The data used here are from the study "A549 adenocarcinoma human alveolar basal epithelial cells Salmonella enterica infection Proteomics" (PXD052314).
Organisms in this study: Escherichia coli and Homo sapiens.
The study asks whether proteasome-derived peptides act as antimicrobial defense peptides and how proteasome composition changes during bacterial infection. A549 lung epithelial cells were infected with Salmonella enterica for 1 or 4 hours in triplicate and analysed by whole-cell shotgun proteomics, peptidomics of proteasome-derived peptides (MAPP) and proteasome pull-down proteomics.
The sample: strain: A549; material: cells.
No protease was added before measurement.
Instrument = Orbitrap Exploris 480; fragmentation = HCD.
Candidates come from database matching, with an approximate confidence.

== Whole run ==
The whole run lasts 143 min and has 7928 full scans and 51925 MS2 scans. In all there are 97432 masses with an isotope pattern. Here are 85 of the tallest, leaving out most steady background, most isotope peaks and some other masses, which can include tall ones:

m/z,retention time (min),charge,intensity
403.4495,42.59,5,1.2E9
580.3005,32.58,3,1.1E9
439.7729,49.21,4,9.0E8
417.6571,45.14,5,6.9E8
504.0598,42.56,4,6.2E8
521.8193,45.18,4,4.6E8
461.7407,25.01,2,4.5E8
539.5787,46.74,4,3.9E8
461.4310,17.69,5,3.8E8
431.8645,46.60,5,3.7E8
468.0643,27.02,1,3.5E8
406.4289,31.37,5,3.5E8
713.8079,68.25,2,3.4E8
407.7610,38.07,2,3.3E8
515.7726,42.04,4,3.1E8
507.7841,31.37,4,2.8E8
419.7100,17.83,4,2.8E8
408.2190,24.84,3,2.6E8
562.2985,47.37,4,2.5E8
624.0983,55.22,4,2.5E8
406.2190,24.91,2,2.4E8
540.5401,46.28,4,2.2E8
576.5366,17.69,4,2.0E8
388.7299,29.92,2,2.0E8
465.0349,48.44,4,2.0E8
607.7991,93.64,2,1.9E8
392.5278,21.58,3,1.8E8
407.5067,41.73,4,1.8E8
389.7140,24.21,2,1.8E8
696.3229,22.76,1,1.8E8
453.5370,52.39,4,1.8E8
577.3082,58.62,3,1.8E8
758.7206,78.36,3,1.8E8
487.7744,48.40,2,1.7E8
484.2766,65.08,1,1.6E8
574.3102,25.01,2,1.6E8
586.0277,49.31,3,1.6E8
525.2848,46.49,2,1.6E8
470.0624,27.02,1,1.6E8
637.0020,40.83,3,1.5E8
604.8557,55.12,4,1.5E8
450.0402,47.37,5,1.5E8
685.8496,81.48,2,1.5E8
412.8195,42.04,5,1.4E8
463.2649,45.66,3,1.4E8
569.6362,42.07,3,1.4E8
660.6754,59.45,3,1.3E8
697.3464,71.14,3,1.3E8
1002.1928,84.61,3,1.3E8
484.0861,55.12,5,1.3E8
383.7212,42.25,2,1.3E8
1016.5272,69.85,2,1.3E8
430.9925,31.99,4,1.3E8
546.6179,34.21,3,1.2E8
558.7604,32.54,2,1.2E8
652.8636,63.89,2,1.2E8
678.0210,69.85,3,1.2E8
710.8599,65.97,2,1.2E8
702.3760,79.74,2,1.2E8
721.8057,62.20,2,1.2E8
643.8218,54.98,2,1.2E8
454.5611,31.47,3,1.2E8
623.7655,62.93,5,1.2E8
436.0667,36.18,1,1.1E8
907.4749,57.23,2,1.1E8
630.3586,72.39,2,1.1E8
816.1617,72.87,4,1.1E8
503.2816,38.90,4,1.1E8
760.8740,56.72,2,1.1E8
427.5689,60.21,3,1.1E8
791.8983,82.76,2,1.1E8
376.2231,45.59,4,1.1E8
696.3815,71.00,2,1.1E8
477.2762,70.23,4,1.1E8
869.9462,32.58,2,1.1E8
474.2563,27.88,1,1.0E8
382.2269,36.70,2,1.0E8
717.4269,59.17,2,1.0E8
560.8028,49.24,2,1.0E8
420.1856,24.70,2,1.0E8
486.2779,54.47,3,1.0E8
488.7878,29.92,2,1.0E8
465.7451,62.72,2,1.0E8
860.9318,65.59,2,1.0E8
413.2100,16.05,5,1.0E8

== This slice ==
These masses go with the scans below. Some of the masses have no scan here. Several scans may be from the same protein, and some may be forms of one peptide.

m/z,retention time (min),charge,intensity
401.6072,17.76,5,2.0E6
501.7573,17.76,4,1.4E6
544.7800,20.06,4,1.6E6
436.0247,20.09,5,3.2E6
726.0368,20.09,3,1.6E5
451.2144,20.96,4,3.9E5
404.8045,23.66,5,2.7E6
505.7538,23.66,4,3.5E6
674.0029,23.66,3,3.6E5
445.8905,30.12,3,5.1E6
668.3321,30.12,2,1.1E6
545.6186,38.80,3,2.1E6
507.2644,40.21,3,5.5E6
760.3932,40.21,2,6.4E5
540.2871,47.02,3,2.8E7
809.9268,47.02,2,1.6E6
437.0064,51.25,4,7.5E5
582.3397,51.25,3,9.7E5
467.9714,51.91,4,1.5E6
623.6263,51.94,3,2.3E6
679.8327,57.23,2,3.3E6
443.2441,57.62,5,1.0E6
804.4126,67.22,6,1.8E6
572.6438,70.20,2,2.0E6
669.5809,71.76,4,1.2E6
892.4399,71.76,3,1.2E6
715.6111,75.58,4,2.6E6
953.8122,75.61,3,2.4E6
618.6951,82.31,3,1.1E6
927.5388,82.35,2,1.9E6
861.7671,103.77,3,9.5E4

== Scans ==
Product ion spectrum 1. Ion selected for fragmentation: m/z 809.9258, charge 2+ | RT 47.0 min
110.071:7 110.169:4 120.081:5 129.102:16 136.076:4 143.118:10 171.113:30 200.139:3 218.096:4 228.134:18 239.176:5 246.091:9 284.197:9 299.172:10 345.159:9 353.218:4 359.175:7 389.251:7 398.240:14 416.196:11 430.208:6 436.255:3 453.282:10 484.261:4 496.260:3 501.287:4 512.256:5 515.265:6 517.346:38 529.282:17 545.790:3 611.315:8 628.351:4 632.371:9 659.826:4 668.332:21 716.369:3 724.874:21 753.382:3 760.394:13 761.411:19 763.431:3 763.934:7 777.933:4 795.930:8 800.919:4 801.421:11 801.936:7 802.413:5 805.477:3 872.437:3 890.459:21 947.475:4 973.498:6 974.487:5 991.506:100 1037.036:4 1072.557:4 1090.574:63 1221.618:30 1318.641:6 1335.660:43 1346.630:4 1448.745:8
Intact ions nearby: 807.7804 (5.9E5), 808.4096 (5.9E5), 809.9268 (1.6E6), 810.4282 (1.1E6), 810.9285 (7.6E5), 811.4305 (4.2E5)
Assignments: 143.118 is a2, 171.113 is b2, 200.139 is internal-IN-CO, 218.096 is internal-NM-CO, 228.134 is internal-IN, 246.091 is internal-NM, 284.197 is b3, 299.172 is internal-AIN, 345.159 is internal-NMV, 359.175 is internal-INM, 389.251 is y3, 398.240 is b4, 496.260 is y8^2, 501.287 is a5, 512.256 is b5-NH3, 517.346 is y4, 529.282 is b5, 545.790 is y9^2, 611.315 is y10^2, 628.351 is b6, 632.371 is y5, 659.826 is y11-NH3^2, 668.332 is y11^2, 724.874 is y12^2, 760.394 is y13^2, 761.411 is y6, 800.919 is p-H2O^2, 801.421 is p-NH3^2, 890.459 is y7, 973.498 is y8-H2O, 974.487 is y8-NH3, 991.506 is y8, 1072.557 is y9-H2O, 1090.574 is y9, 1221.618 is y10, 1318.641 is y11-NH3, 1335.660 is y11, 1448.745 is y12
ID: VAINMVTEEDKRTL
Posterior probability: 99%
Other candidates: none close
Protein: Eukaryotic initiation factor 4A-I (EIF4A1, P60842)

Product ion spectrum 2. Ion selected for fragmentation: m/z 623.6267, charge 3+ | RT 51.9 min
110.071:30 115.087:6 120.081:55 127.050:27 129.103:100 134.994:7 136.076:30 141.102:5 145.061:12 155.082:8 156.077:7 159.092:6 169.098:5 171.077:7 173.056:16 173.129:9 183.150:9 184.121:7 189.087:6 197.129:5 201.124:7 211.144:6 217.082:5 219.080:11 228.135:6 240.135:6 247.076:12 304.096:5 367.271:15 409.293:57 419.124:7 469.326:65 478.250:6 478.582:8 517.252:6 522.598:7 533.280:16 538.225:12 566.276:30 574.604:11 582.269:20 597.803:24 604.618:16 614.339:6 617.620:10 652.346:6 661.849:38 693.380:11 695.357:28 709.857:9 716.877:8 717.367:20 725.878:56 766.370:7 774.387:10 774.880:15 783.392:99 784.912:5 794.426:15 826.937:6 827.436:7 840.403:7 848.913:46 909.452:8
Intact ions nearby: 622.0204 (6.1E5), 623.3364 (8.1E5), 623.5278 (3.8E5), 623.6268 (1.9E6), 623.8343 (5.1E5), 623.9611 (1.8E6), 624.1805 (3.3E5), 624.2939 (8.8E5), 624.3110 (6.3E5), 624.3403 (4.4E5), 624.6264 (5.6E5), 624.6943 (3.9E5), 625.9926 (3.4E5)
Assignments: 120.081 is Imm-F, 145.061 is a2, 173.056 is b2, 219.080 is internal-DM-CO, 247.076 is internal-DM, 304.096 is b3, 419.124 is b4, 522.598 is y12^3, 533.280 is y8^2, 538.225 is b9^2, 566.276 is y13^3, 582.269 is y4, 597.803 is y9^2, 604.618 is y14^3, 617.620 is p-H2O^3, 661.849 is y10^2, 695.357 is y5, 716.877 is y11-H2O^2, 717.367 is y11-NH3^2, 725.878 is y11^2, 774.387 is y12-H2O^2, 774.880 is y12-NH3^2, 783.392 is y12^2, 794.426 is y6, 840.403 is y13-NH3^2, 848.913 is y13^2, 909.452 is y7
ID: GDMDQKERDVIMREF
Posterior probability: 99%
Other candidates: none close
Protein: Eukaryotic initiation factor 4A-I (EIF4A1, P60842) (or a close relative)

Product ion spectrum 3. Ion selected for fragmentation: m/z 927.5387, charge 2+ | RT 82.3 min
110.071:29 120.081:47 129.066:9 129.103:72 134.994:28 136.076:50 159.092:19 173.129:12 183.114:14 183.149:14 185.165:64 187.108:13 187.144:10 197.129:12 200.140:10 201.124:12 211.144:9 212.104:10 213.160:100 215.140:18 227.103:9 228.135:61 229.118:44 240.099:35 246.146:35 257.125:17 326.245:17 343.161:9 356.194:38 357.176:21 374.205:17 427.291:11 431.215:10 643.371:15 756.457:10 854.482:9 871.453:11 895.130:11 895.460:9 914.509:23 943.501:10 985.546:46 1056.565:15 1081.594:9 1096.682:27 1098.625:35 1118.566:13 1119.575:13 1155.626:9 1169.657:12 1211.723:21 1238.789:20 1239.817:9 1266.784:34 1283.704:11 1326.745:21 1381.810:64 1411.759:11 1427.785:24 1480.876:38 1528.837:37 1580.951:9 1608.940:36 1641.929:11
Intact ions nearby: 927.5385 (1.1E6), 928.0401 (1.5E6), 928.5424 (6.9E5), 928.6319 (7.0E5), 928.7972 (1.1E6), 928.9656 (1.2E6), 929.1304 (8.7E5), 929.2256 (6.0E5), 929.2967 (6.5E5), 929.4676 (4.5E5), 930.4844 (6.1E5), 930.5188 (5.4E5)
Assignments: 185.165 is a2, 187.144 is internal-IT-CO, 197.129 is internal-IT-H2O, 213.160 is b2, 215.140 is internal-IT, 228.135 is y2-H2O, 229.118 is y2-NH3, 246.146 is y2, 257.125 is internal-QQ, 326.245 is b3, 343.161 is internal-DVQ, 356.194 is y3-H2O, 357.176 is y3-NH3, 374.205 is y3, 427.291 is b4, 431.215 is internal-ITTD, 643.371 is b6, 756.457 is b7, 914.509 is y8, 985.546 is y9, 1081.594 is y10-NH3, 1096.682 is b10, 1098.625 is y10, 1211.723 is y11, 1238.789 is a12, 1266.784 is b12, 1326.745 is y12, 1381.810 is b13, 1427.785 is y13, 1480.876 is b14, 1528.837 is y14, 1580.951 is a15, 1608.940 is b15, 1641.929 is y15
ID: VLITTDLLARGIDVQQV
Posterior probability: 99%
Other candidates: none close
Protein: Eukaryotic initiation factor 4A-I (EIF4A1, P60842) (or a close relative)

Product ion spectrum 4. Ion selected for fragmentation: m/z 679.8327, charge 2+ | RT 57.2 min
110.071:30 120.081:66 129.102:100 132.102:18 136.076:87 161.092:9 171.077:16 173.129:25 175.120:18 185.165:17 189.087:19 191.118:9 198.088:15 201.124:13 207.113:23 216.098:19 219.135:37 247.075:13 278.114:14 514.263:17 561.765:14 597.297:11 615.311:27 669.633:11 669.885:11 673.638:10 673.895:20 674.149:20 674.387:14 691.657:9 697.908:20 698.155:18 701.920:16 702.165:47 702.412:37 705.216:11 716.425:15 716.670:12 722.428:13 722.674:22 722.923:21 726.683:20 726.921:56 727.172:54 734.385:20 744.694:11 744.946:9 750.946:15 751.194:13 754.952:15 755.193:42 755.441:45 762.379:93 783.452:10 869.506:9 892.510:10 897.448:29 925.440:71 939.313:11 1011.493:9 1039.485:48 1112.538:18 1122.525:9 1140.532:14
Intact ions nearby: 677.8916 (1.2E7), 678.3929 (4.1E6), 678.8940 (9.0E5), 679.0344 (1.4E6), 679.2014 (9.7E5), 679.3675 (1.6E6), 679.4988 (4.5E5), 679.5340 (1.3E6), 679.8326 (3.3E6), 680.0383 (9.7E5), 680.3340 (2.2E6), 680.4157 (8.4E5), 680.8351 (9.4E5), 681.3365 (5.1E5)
Assignments: 120.081 is Imm-F, 132.102 is y1, 136.076 is Imm-Y, 201.124 is y2-H2O, 219.135 is y2, 514.263 is b4, 561.765 is b9-H2O^2, 615.311 is b5, 734.385 is a6, 762.379 is b6, 897.448 is a7, 925.440 is b7, 1011.493 is a8, 1039.485 is b8, 1112.538 is a9, 1122.525 is b9-H2O, 1140.532 is b9
ID: RDIETFYNTSI
Posterior probability: 85%
Other candidates: RDIETFYNTTV [10%]
Another sequence also explains some of the peaks.
Protein: Eukaryotic initiation factor 4A-I (EIF4A1, P60842)

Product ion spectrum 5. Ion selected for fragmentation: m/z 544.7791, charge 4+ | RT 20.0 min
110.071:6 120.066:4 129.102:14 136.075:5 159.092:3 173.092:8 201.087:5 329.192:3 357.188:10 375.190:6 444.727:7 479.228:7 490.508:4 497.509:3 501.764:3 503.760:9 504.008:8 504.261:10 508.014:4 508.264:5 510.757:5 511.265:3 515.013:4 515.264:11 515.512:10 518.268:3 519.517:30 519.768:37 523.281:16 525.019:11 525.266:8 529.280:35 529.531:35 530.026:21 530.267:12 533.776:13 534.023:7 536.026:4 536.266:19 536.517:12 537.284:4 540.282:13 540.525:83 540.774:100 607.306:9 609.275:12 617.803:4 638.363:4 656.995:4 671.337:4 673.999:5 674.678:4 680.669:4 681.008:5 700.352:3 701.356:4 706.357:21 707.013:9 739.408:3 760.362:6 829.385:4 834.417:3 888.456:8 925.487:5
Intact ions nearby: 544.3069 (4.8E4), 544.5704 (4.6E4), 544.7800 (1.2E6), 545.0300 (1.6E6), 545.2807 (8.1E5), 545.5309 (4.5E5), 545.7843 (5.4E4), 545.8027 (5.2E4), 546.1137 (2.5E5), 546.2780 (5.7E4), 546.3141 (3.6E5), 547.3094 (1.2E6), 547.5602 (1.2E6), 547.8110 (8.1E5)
Assignments: 110.071 is Imm-H, 120.066 is y1, 136.075 is Imm-Y, 159.092 is Imm-W, 173.092 is y2-H2O, 329.192 is a3, 357.188 is b3, 375.190 is b9^3, 518.268 is y8-H2O^2, 523.281 is y12^3, 540.282 is p-H2O^4, 540.525 is p-NH3^4, 540.774 is p-NH3^4 isotope, 607.306 is y14^3, 609.275 is b5, 617.803 is b10-NH3^2, 638.363 is y5, 673.999 is y16^3, 706.357 is y11^2, 739.408 is y6, 925.487 is y7
ID: RAEHDRMARQWTKRYAT
Posterior probability: 99%
Other candidates: none close
Protein: Ubiquitin-conjugating enzyme E2 E1 (UBE2E1, P51965) (or a close relative)

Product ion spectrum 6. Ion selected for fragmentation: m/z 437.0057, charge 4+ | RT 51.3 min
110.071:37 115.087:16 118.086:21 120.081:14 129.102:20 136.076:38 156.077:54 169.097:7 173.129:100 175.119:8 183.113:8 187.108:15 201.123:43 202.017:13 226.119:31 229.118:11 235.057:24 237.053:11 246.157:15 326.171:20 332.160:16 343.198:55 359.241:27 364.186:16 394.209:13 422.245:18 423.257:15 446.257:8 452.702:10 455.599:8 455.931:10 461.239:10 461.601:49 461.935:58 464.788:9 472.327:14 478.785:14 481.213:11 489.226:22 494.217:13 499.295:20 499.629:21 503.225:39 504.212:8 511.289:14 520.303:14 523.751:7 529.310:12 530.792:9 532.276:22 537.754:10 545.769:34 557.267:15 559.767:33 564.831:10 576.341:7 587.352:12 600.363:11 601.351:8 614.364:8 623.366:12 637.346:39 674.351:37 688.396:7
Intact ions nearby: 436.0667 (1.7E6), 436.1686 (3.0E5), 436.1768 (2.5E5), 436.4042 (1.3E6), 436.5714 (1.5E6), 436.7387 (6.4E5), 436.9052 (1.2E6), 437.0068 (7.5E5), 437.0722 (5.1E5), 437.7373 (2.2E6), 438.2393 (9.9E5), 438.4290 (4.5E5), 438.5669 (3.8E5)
Assignments: 175.119 is y1, 246.157 is y2, 359.241 is y3, 422.245 is b8^2, 472.327 is y4, 478.785 is b9^2, 520.303 is b10-H2O^2, 529.310 is b10^2, 587.352 is y5, 637.346 is b12^2, 688.396 is y6
ID: RSGSSRVLITTDLLAR
Posterior probability: 90%
Other candidates: none close
Protein: Eukaryotic initiation factor 4A-I (EIF4A1, P60842) (or a close relative)
Apparently also in the isolation window: SIYPAPQV, 2+, precursor 437.74. Ions: 118.086 is y1, 201.123 is b2, 343.198 is y3, 364.186 is b3, 461.239 is b4, 511.289 is y5, 532.276 is b5, 674.351 is y6

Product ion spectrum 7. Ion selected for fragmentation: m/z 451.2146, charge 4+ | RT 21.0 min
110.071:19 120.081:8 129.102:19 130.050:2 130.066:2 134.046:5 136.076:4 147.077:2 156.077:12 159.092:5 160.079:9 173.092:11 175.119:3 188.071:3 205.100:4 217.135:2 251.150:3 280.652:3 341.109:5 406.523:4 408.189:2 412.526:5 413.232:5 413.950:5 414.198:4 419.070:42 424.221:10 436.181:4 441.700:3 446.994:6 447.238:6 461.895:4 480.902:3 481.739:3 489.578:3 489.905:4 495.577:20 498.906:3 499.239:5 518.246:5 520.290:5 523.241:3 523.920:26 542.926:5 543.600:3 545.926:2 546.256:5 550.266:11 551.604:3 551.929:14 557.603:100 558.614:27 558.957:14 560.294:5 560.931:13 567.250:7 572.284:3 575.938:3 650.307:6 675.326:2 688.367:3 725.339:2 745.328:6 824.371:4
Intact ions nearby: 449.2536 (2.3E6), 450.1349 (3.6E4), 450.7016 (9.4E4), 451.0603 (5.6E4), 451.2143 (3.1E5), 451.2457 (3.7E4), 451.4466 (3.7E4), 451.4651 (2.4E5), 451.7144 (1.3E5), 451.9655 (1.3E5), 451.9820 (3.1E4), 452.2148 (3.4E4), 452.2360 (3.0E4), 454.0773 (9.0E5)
Assignments: 110.071 is Imm-H, 159.092 is Imm-W, 205.100 is y1, 280.652 is y4^2, 424.221 is y6^2, 481.739 is y7^2, 523.920 is y12^3, 550.266 is y8^2, 557.603 is y13^3, 560.294 is y4, 650.307 is y10^2
ID: MTNRAEHDRMARQW
Posterior probability: 99%
Other candidates: none close
Protein: Ubiquitin-conjugating enzyme E2 E1 (UBE2E1, P51965) (or a close relative)

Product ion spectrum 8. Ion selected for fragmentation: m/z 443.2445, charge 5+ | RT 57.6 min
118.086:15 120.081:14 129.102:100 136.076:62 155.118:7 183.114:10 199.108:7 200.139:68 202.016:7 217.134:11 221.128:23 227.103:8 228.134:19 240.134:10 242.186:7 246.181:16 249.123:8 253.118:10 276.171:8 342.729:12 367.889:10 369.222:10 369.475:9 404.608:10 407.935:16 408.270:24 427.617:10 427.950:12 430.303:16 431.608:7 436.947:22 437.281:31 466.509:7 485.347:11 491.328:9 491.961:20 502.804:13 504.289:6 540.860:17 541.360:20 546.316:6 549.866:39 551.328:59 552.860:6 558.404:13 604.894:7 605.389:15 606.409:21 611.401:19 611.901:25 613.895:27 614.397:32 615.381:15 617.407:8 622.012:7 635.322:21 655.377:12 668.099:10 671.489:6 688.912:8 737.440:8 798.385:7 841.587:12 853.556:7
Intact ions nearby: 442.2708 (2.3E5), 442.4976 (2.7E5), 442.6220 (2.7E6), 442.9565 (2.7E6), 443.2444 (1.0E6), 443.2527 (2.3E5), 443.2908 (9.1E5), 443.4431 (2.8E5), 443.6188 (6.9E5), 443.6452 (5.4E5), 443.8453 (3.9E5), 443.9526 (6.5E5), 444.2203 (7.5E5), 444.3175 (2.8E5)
Assignments: 120.081 is Imm-F, 136.076 is Imm-Y, 221.128 is a2, 249.123 is b2, 367.889 is y9^3, 491.961 is y12^3, 502.804 is y8^2, 546.316 is y13^3, 551.328 is y9^2, 615.381 is y10^2, 688.912 is y11^2, 737.440 is y12^2
ID: TFTPEYPFKPPKVTFRTR
Posterior probability: 90%
Other candidates: none close
Protein: Ubiquitin-conjugating enzyme E2 E1 (UBE2E1, P51965)

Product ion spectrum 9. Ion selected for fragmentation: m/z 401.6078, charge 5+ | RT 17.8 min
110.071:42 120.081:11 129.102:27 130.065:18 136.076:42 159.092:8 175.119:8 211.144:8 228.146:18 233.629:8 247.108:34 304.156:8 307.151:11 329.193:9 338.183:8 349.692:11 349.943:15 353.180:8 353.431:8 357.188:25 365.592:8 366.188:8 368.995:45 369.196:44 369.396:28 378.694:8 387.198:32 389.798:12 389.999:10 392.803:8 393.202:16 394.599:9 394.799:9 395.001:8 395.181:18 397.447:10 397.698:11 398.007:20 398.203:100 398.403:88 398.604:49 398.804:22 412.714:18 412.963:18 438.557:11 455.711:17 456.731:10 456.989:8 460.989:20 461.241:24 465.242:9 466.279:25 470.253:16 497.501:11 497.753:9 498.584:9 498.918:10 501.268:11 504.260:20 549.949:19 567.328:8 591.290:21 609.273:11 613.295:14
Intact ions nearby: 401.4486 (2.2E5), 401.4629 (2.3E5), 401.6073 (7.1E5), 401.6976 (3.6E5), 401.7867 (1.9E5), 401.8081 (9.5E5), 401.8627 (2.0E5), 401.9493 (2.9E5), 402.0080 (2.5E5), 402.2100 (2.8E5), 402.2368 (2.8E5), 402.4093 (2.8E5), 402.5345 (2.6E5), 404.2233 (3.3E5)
Compared with scan 5, this peptide measures about 172.08 Da lighter. Shared peaks include that scan's b3 and b5. Shifted by that mass, divided by the ion's charge: scan 5's y5 to 466.279 (y3 here), y6 to 567.328 (y4 here), y14^3 to 549.949 (y12^3 here).
Assignments: 110.071 is Imm-H, 136.076 is Imm-Y, 159.092 is Imm-W, 228.146 is b2, 329.193 is a3, 338.183 is y2, 357.188 is b3, 398.007 is p-H2O^5, 398.203 is p-NH3^5, 398.403 is p-NH3^5 isotope, 398.604 is p-NH3^5 2nd isotope, 398.804 is p-NH3^5 3rd isotope, 466.279 is y3, 504.260 is y11^3, 549.949 is y12^3, 567.328 is y4, 609.273 is b5
ID: RAEHDRMARQWTKRY
Posterior probability: 99%
Other candidates: none close
Protein: Ubiquitin-conjugating enzyme E2 E1 (UBE2E1, P51965) (or a close relative)

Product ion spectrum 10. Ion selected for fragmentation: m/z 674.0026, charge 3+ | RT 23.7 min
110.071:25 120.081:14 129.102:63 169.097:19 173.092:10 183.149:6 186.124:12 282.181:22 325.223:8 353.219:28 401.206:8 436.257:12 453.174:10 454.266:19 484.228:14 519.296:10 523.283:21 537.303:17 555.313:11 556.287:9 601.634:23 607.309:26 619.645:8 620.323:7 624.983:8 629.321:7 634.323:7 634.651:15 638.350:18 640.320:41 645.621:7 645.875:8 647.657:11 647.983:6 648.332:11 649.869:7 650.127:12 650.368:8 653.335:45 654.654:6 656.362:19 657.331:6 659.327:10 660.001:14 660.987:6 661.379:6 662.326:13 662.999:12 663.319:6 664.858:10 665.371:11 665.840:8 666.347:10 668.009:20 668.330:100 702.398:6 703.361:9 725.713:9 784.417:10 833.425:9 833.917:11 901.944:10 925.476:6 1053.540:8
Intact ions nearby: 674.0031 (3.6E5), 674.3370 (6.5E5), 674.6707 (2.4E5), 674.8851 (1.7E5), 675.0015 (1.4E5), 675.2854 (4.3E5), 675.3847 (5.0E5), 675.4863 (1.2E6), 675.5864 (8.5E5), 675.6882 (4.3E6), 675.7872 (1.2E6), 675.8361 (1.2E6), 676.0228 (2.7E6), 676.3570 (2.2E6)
Relative to scan 5, the neutral mass is about 156.10 Da lighter. Recurring here: that scan's y5, y7 and y14^3. Shifted by that mass: scan 5's b5 to 453.174 (b4 here).
Assignments: 110.071 is Imm-H, 173.092 is a2, 453.174 is b4, 484.228 is b8^2, 607.309 is y14^3, 638.350 is y5, 668.009 is p-H2O^3, 668.330 is p-NH3^3, 784.417 is y12^2, 833.425 is y13-NH3^2, 833.917 is b13^2, 901.944 is y14-NH3^2, 925.476 is y7, 1053.540 is y8
ID: AEHDRMARQWTKRYAT
Posterior probability: 90%
Other candidates: none close
Protein: Ubiquitin-conjugating enzyme E2 E1 (UBE2E1, P51965) (or a close relative)

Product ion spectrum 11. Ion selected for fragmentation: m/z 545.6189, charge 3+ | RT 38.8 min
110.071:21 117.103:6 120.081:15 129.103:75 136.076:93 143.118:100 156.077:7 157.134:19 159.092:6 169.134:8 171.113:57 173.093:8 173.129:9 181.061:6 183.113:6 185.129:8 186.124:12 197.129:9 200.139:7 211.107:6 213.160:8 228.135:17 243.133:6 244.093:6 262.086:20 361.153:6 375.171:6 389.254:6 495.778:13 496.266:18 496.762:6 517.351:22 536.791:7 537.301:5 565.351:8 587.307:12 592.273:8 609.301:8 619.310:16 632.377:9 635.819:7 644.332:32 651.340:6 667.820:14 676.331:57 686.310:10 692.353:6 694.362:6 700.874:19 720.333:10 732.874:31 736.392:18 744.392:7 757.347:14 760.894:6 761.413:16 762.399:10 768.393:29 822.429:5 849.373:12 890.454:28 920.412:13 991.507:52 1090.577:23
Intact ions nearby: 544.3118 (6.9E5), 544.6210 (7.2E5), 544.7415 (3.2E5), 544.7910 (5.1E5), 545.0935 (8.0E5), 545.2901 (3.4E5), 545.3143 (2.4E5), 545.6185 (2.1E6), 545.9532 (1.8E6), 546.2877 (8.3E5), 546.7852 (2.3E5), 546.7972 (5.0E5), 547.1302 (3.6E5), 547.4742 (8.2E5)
Relative to scan 1, the neutral mass is about 16.00 Da heavier. Shared peaks include scan 1's b2, y3, y4, y5, y6, y7, y8 and y9. Shifted by that mass, divided by the ion's charge: that scan's y10^2 to 619.310, y11^2 to 676.331, y12^2 to 732.874, y13^2 to 768.393.
Assignments: 143.118 is a2, 157.134 is internal-AI-CO, 171.113 is b2, 185.129 is internal-AI, 186.124 is y3-H2O^2, 200.139 is internal-IN-CO, 228.135 is internal-IN, 262.086 is internal-NM[Oxidation], 361.153 is internal-NM[Oxidation]V, 375.171 is internal-INM[Oxidation], 389.254 is y3, 517.351 is y4, 536.791 is y9-H2O^2, 587.307 is y10-CH4SO^2, 619.310 is y10^2, 632.377 is y5, 644.332 is y11-CH4SO^2, 667.820 is y11-NH3^2, 676.331 is y11^2, 700.874 is y12-CH4SO^2, 732.874 is y12^2, 736.392 is y13-CH4SO^2, 744.392 is y6-NH3, 761.413 is y6, 768.393 is y13^2, 890.454 is y7, 991.507 is y8, 1090.577 is y9
ID: VAINM[Oxidation]VTEEDKRTL
Posterior probability: 99%
Other candidates: none close
Protein: Eukaryotic initiation factor 4A-I (EIF4A1, P60842)

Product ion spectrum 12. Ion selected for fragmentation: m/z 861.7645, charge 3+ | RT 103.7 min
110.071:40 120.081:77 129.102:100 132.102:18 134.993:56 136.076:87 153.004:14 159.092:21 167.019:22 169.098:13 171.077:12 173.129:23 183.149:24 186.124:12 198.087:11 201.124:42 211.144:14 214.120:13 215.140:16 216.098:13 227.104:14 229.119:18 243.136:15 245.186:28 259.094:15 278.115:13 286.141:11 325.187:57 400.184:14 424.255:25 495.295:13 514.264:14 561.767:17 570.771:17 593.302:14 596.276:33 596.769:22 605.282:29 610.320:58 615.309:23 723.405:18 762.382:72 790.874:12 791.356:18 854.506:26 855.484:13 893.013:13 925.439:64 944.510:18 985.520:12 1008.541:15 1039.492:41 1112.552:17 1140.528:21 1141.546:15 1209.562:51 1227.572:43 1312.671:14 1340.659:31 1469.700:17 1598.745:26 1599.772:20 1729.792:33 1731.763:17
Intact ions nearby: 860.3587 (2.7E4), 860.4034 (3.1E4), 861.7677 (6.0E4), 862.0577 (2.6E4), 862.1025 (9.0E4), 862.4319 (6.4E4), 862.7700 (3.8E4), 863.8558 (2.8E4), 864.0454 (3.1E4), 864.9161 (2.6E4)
Against scan 4, this peptide measures about 1224.62 Da heavier. Recurring here: that scan's b4, b5, b6, b7, b8, b9 and y1.
Assignments: 120.081 is Imm-F, 132.102 is y1, 136.076 is Imm-Y, 173.129 is internal-SI-CO, 183.149 is internal-PL-CO, 186.124 is internal-NV-CO, 198.087 is internal-NT-H2O, 201.124 is internal-SI, 211.144 is internal-PL, 214.120 is internal-NV, 215.140 is internal-IE-CO, 216.098 is internal-NT, 229.119 is internal-DI, 243.136 is internal-IE, 245.186 is y2, 259.094 is internal-EE, 278.115 is internal-YN, 286.141 is internal-VAD, 325.187 is internal-PLN, 400.184 is internal-NVAD, 424.255 is internal-PLNV, 495.295 is internal-PLNVA, 514.264 is b4, 561.767 is b9-H2O^2, 570.771 is b9^2, 605.282 is b10-H2O^2, 610.320 is internal-PLNVAD, 615.309 is b5, 762.382 is b6, 790.874 is b13-H2O^2, 791.356 is b13-NH3^2, 854.506 is y8, 925.439 is b7, 1039.492 is b8, 1112.552 is b19^2, 1140.528 is b9, 1209.562 is b10-H2O, 1227.572 is b10, 1340.659 is b11, 1469.700 is b12, 1598.745 is b13, 1729.792 is b14
ID: RDIETFYNTSIEEMPLNVADLI
Posterior probability: 90%
Other candidates: none close
Protein: Eukaryotic initiation factor 4A-I (EIF4A1, P60842)

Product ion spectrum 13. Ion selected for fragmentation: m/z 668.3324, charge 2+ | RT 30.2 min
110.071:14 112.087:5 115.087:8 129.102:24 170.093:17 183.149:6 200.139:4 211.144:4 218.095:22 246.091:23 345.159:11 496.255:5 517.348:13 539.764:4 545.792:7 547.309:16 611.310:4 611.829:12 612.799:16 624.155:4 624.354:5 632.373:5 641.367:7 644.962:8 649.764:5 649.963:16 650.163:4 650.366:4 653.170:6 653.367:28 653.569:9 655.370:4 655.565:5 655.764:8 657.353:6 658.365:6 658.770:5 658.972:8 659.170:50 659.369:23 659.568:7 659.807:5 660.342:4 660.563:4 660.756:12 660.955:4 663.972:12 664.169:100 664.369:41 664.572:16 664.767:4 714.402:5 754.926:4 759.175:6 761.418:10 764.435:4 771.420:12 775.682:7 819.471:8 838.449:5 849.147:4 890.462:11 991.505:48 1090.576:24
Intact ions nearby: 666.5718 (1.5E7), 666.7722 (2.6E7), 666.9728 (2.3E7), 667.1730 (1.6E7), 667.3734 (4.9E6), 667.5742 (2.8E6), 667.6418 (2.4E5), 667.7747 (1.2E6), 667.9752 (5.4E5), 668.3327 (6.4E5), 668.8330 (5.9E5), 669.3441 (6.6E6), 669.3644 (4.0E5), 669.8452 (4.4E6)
Compared with scan 1, this peptide measures about 283.19 Da lighter. Shared peaks include scan 1's y5, y6, y7, y8, y8^2, y9, y9^2 and y10^2. Moved by the same mass: that scan's b5 to 246.091 (b2 here), b6 to 345.159 (b3 here).
Assignments: 112.087 is Imm-R-NH3, 218.095 is a2, 246.091 is b2, 345.159 is b3, 496.255 is y8^2, 517.348 is y4, 545.792 is y9^2, 611.310 is y10^2, 632.373 is y5, 761.418 is y6, 890.462 is y7, 991.505 is y8, 1090.576 is y9
ID: NMVTEEDKRTL
Posterior probability: 99%
Other candidates: none close
Protein: Eukaryotic initiation factor 4A-I (EIF4A1, P60842)

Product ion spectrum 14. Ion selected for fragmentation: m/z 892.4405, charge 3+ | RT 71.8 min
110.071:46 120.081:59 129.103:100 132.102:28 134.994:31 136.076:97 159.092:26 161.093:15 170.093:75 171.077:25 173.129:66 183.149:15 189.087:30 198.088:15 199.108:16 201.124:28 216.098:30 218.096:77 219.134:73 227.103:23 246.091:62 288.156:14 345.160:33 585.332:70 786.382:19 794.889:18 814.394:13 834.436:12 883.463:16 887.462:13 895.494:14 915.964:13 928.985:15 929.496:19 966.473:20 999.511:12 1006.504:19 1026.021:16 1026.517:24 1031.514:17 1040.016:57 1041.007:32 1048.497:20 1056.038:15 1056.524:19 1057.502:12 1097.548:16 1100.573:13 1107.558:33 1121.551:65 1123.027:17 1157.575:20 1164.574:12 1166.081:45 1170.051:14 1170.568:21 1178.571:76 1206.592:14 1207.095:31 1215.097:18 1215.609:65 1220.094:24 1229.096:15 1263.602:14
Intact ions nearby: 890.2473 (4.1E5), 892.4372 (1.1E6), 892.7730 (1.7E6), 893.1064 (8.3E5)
Against scan 13, this peptide measures about 1339.65 Da heavier. Shared peaks include that scan's b2 and b3. Moved by the same mass, divided by the ion's charge: scan 13's y8^2 to 1166.081 (y19^2 here), y9^2 to 1215.609 (y20^2 here).
Assignments: 120.081 is Imm-F, 132.102 is y1, 136.076 is Imm-Y, 161.093 is internal-TS-CO, 171.077 is internal-TS-H2O, 189.087 is internal-TS, 198.088 is internal-NT-H2O, 201.124 is y2-H2O, 216.098 is internal-NT, 218.096 is a2, 219.134 is y2, 246.091 is b2, 345.160 is b3, 786.382 is b13-NH3^2, 794.889 is b13^2, 915.964 is b15^2, 928.985 is y15^2, 966.473 is b16^2, 1031.514 is b17-NH3^2, 1040.016 is b17^2, 1121.551 is b18^2, 1157.575 is y19-NH3^2, 1166.081 is y19^2, 1170.051 is b19-NH3^2, 1178.571 is b19^2, 1206.592 is y20-H2O^2, 1207.095 is y20-NH3^2, 1215.609 is y20^2, 1220.094 is b20-H2O^2, 1229.096 is b20^2, 1263.602 is b21-H2O^2
ID: NMVTEEDKRTLRDIETFYNTSI
Posterior probability: 99%
Other candidates: none close
Protein: Eukaryotic initiation factor 4A-I (EIF4A1, P60842)

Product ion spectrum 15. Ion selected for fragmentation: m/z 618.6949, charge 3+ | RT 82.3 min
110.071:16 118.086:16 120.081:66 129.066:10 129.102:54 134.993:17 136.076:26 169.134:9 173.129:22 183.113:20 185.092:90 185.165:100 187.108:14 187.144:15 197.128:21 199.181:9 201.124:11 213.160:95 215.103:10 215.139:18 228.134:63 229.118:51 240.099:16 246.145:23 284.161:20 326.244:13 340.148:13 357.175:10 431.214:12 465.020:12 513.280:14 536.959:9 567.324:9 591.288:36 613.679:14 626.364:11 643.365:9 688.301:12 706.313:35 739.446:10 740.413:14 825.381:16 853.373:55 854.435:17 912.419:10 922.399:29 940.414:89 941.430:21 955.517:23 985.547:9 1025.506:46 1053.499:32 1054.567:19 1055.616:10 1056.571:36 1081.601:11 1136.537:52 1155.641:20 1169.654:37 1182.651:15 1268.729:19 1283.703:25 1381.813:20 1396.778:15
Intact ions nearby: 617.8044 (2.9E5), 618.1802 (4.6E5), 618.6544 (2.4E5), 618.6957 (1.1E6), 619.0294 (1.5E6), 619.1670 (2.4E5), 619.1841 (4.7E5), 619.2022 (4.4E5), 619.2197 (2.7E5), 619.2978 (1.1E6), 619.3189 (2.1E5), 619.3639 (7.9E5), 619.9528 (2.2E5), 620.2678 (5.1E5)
The same neutral mass as scan 3, in a different charge state and at about the same time. Recurring here: that scan's b2, b3, b6, b13, y2 and y9.
Assignments: 118.086 is y1, 185.165 is a2, 213.160 is b2, 228.134 is y2-H2O, 229.118 is y2-NH3, 246.145 is y2, 326.244 is b3, 357.175 is y3-NH3, 431.214 is internal-ITTD, 643.365 is b6, 985.547 is y9, 1081.601 is y10-NH3, 1381.813 is b13
ID: VLITTDLLARGIDVQQV
Posterior probability: 90%
Other candidates: none close
Protein: Eukaryotic initiation factor 4A-I (EIF4A1, P60842) (or a close relative)

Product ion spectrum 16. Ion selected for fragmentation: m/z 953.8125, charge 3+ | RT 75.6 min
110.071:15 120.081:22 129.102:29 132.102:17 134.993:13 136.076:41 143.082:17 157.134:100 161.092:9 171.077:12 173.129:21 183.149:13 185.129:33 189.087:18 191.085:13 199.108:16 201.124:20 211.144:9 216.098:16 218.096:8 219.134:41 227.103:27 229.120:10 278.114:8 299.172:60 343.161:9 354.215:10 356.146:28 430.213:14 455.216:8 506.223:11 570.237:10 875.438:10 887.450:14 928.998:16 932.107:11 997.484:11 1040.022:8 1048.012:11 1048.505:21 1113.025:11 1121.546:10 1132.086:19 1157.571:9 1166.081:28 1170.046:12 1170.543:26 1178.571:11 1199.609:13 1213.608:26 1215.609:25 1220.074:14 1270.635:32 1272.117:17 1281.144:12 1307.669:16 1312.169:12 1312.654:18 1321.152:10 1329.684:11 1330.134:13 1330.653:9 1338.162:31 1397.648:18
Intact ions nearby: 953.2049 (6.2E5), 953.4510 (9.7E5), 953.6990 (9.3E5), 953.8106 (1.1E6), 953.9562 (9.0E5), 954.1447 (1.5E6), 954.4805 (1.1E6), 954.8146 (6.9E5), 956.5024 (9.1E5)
Relative to scan 14, this peptide measures about 184.12 Da heavier. Shared peaks include scan 14's y1, y2, y15^2, y19^2 and y20^2. Moved by the same mass, divided by the ion's charge: that scan's b2 to 430.213 (b4 here), b17^2 to 1132.086 (b19^2 here), b18^2 to 1213.608 (b20^2 here), b19^2 to 1270.635 (b21^2 here), b20^2 to 1321.152 (b22^2 here).
Assignments: 120.081 is Imm-F, 132.102 is y1, 136.076 is Imm-Y, 157.134 is a2, 161.092 is internal-TS-CO, 171.077 is internal-TS-H2O, 185.129 is b2, 189.087 is internal-TS, 201.124 is y2-H2O, 216.098 is internal-NT, 219.134 is y2, 229.120 is internal-DI, 278.114 is internal-YN, 299.172 is b3, 430.213 is b4, 928.998 is y15^2, 1132.086 is b19^2, 1157.571 is y19-NH3^2, 1166.081 is y19^2, 1213.608 is b20^2, 1215.609 is y20^2, 1270.635 is b21^2, 1272.117 is y21-H2O^2, 1281.144 is y21^2, 1321.152 is b22^2, 1338.162 is y22^2
ID: AINMVTEEDKRTLRDIETFYNTSI
Posterior probability: 90%
Other candidates: none close
Protein: Eukaryotic initiation factor 4A-I (EIF4A1, P60842)

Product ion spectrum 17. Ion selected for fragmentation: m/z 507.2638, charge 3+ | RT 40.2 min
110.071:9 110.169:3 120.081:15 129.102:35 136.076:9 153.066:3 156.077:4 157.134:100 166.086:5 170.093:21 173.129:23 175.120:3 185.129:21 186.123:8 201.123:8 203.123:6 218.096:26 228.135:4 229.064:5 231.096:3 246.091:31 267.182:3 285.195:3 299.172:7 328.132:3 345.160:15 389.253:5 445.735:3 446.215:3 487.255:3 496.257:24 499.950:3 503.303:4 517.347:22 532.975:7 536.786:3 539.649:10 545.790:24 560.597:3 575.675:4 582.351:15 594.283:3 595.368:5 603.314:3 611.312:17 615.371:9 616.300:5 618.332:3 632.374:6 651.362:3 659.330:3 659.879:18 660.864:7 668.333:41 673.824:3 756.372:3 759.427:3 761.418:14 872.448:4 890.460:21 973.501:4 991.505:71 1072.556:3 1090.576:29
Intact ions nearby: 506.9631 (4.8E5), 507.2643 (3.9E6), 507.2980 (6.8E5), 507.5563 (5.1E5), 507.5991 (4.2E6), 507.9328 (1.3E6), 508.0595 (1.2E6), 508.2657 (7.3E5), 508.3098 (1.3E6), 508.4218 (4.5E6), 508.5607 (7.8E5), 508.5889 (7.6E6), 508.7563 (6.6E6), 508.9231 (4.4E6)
Against scan 1, the neutral mass is about 99.07 Da lighter. Recurring here: scan 1's y6, y7, y8, y8^2, y9, y9^2, y10^2 and y11^2. Moved by the same mass: that scan's b3 to 185.129 (b2 here), b4 to 299.172 (b3 here).
Assignments: 157.134 is a2, 173.129 is internal-VT-CO, 185.129 is b2, 186.123 is y3-H2O^2, 201.123 is internal-VT, 218.096 is internal-NM-CO, 228.135 is internal-IN, 231.096 is internal-TE, 246.091 is internal-NM, 299.172 is b3, 345.160 is internal-NMV, 389.253 is y3, 445.735 is y7^2, 487.255 is y8-H2O^2, 496.257 is y8^2, 517.347 is y4, 536.786 is y9-H2O^2, 545.790 is y9^2, 611.312 is y10^2, 632.374 is y5, 659.330 is y11-H2O^2, 668.333 is y11^2, 761.418 is y6, 872.448 is y7-H2O, 890.460 is y7, 973.501 is y8-H2O, 991.505 is y8, 1072.556 is y9-H2O, 1090.576 is y9
ID: AINMVTEEDKRTL
Posterior probability: 99%
Other candidates: none close
Protein: Eukaryotic initiation factor 4A-I (EIF4A1, P60842)

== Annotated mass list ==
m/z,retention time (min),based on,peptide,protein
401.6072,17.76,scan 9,RAEHDRMARQWTKRY,UBE2E1 (or a close relative)
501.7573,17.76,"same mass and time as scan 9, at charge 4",RAEHDRMARQWTKRY,UBE2E1 (or a close relative)
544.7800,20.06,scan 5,RAEHDRMARQWTKRYAT,UBE2E1 (or a close relative)
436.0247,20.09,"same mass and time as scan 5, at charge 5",RAEHDRMARQWTKRYAT,UBE2E1 (or a close relative)
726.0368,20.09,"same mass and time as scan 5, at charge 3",RAEHDRMARQWTKRYAT,UBE2E1 (or a close relative)
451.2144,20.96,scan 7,MTNRAEHDRMARQW,UBE2E1 (or a close relative)
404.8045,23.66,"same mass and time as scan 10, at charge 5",AEHDRMARQWTKRYAT,UBE2E1 (or a close relative)
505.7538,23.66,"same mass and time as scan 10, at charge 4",AEHDRMARQWTKRYAT,UBE2E1 (or a close relative)
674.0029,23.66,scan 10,AEHDRMARQWTKRYAT,UBE2E1 (or a close relative)
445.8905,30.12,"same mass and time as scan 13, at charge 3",NMVTEEDKRTL,EIF4A1
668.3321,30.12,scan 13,NMVTEEDKRTL,EIF4A1
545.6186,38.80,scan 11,VAINM[Oxidation]VTEEDKRTL,EIF4A1
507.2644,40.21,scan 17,AINMVTEEDKRTL,EIF4A1
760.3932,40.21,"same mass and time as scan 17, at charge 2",AINMVTEEDKRTL,EIF4A1
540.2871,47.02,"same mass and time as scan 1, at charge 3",VAINMVTEEDKRTL,EIF4A1
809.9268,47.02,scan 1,VAINMVTEEDKRTL,EIF4A1
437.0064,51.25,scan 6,RSGSSRVLITTDLLAR,EIF4A1 (or a close relative)
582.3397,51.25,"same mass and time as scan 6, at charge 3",RSGSSRVLITTDLLAR,EIF4A1 (or a close relative)
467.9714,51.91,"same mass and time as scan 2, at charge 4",GDMDQKERDVIMREF,EIF4A1 (or a close relative)
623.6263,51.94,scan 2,GDMDQKERDVIMREF,EIF4A1 (or a close relative)
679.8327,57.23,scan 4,RDIETFYNTSI,EIF4A1
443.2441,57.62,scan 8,TFTPEYPFKPPKVTFRTR,UBE2E1
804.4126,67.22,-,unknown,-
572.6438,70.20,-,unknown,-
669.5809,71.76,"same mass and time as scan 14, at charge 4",NMVTEEDKRTLRDIETFYNTSI,EIF4A1
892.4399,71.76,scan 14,NMVTEEDKRTLRDIETFYNTSI,EIF4A1
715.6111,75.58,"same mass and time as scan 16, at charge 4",AINMVTEEDKRTLRDIETFYNTSI,EIF4A1
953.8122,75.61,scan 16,AINMVTEEDKRTLRDIETFYNTSI,EIF4A1
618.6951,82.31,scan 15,VLITTDLLARGIDVQQV,EIF4A1 (or a close relative)
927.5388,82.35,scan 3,VLITTDLLARGIDVQQV,EIF4A1 (or a close relative)
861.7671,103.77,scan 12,RDIETFYNTSIEEMPLNVADLI,EIF4A1

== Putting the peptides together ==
- Scans 1, 2, 3, 4, 6, 11, 12, 13, 14, 15, 16 and 17: 10 peptides of Eukaryotic initiation factor 4A-I (EIF4A1, P60842). These scans cover residues 304-341 and 371-406 of its 406 residues. 3 of the peptides could also come from a close relative.
- Scans 5, 7, 8, 9 and 10: 5 peptides of Ubiquitin-conjugating enzyme E2 E1 (UBE2E1, P51965). These scans cover residues 101-118 and 174-193 of its 193 residues. 4 of the peptides could also come from a close relative.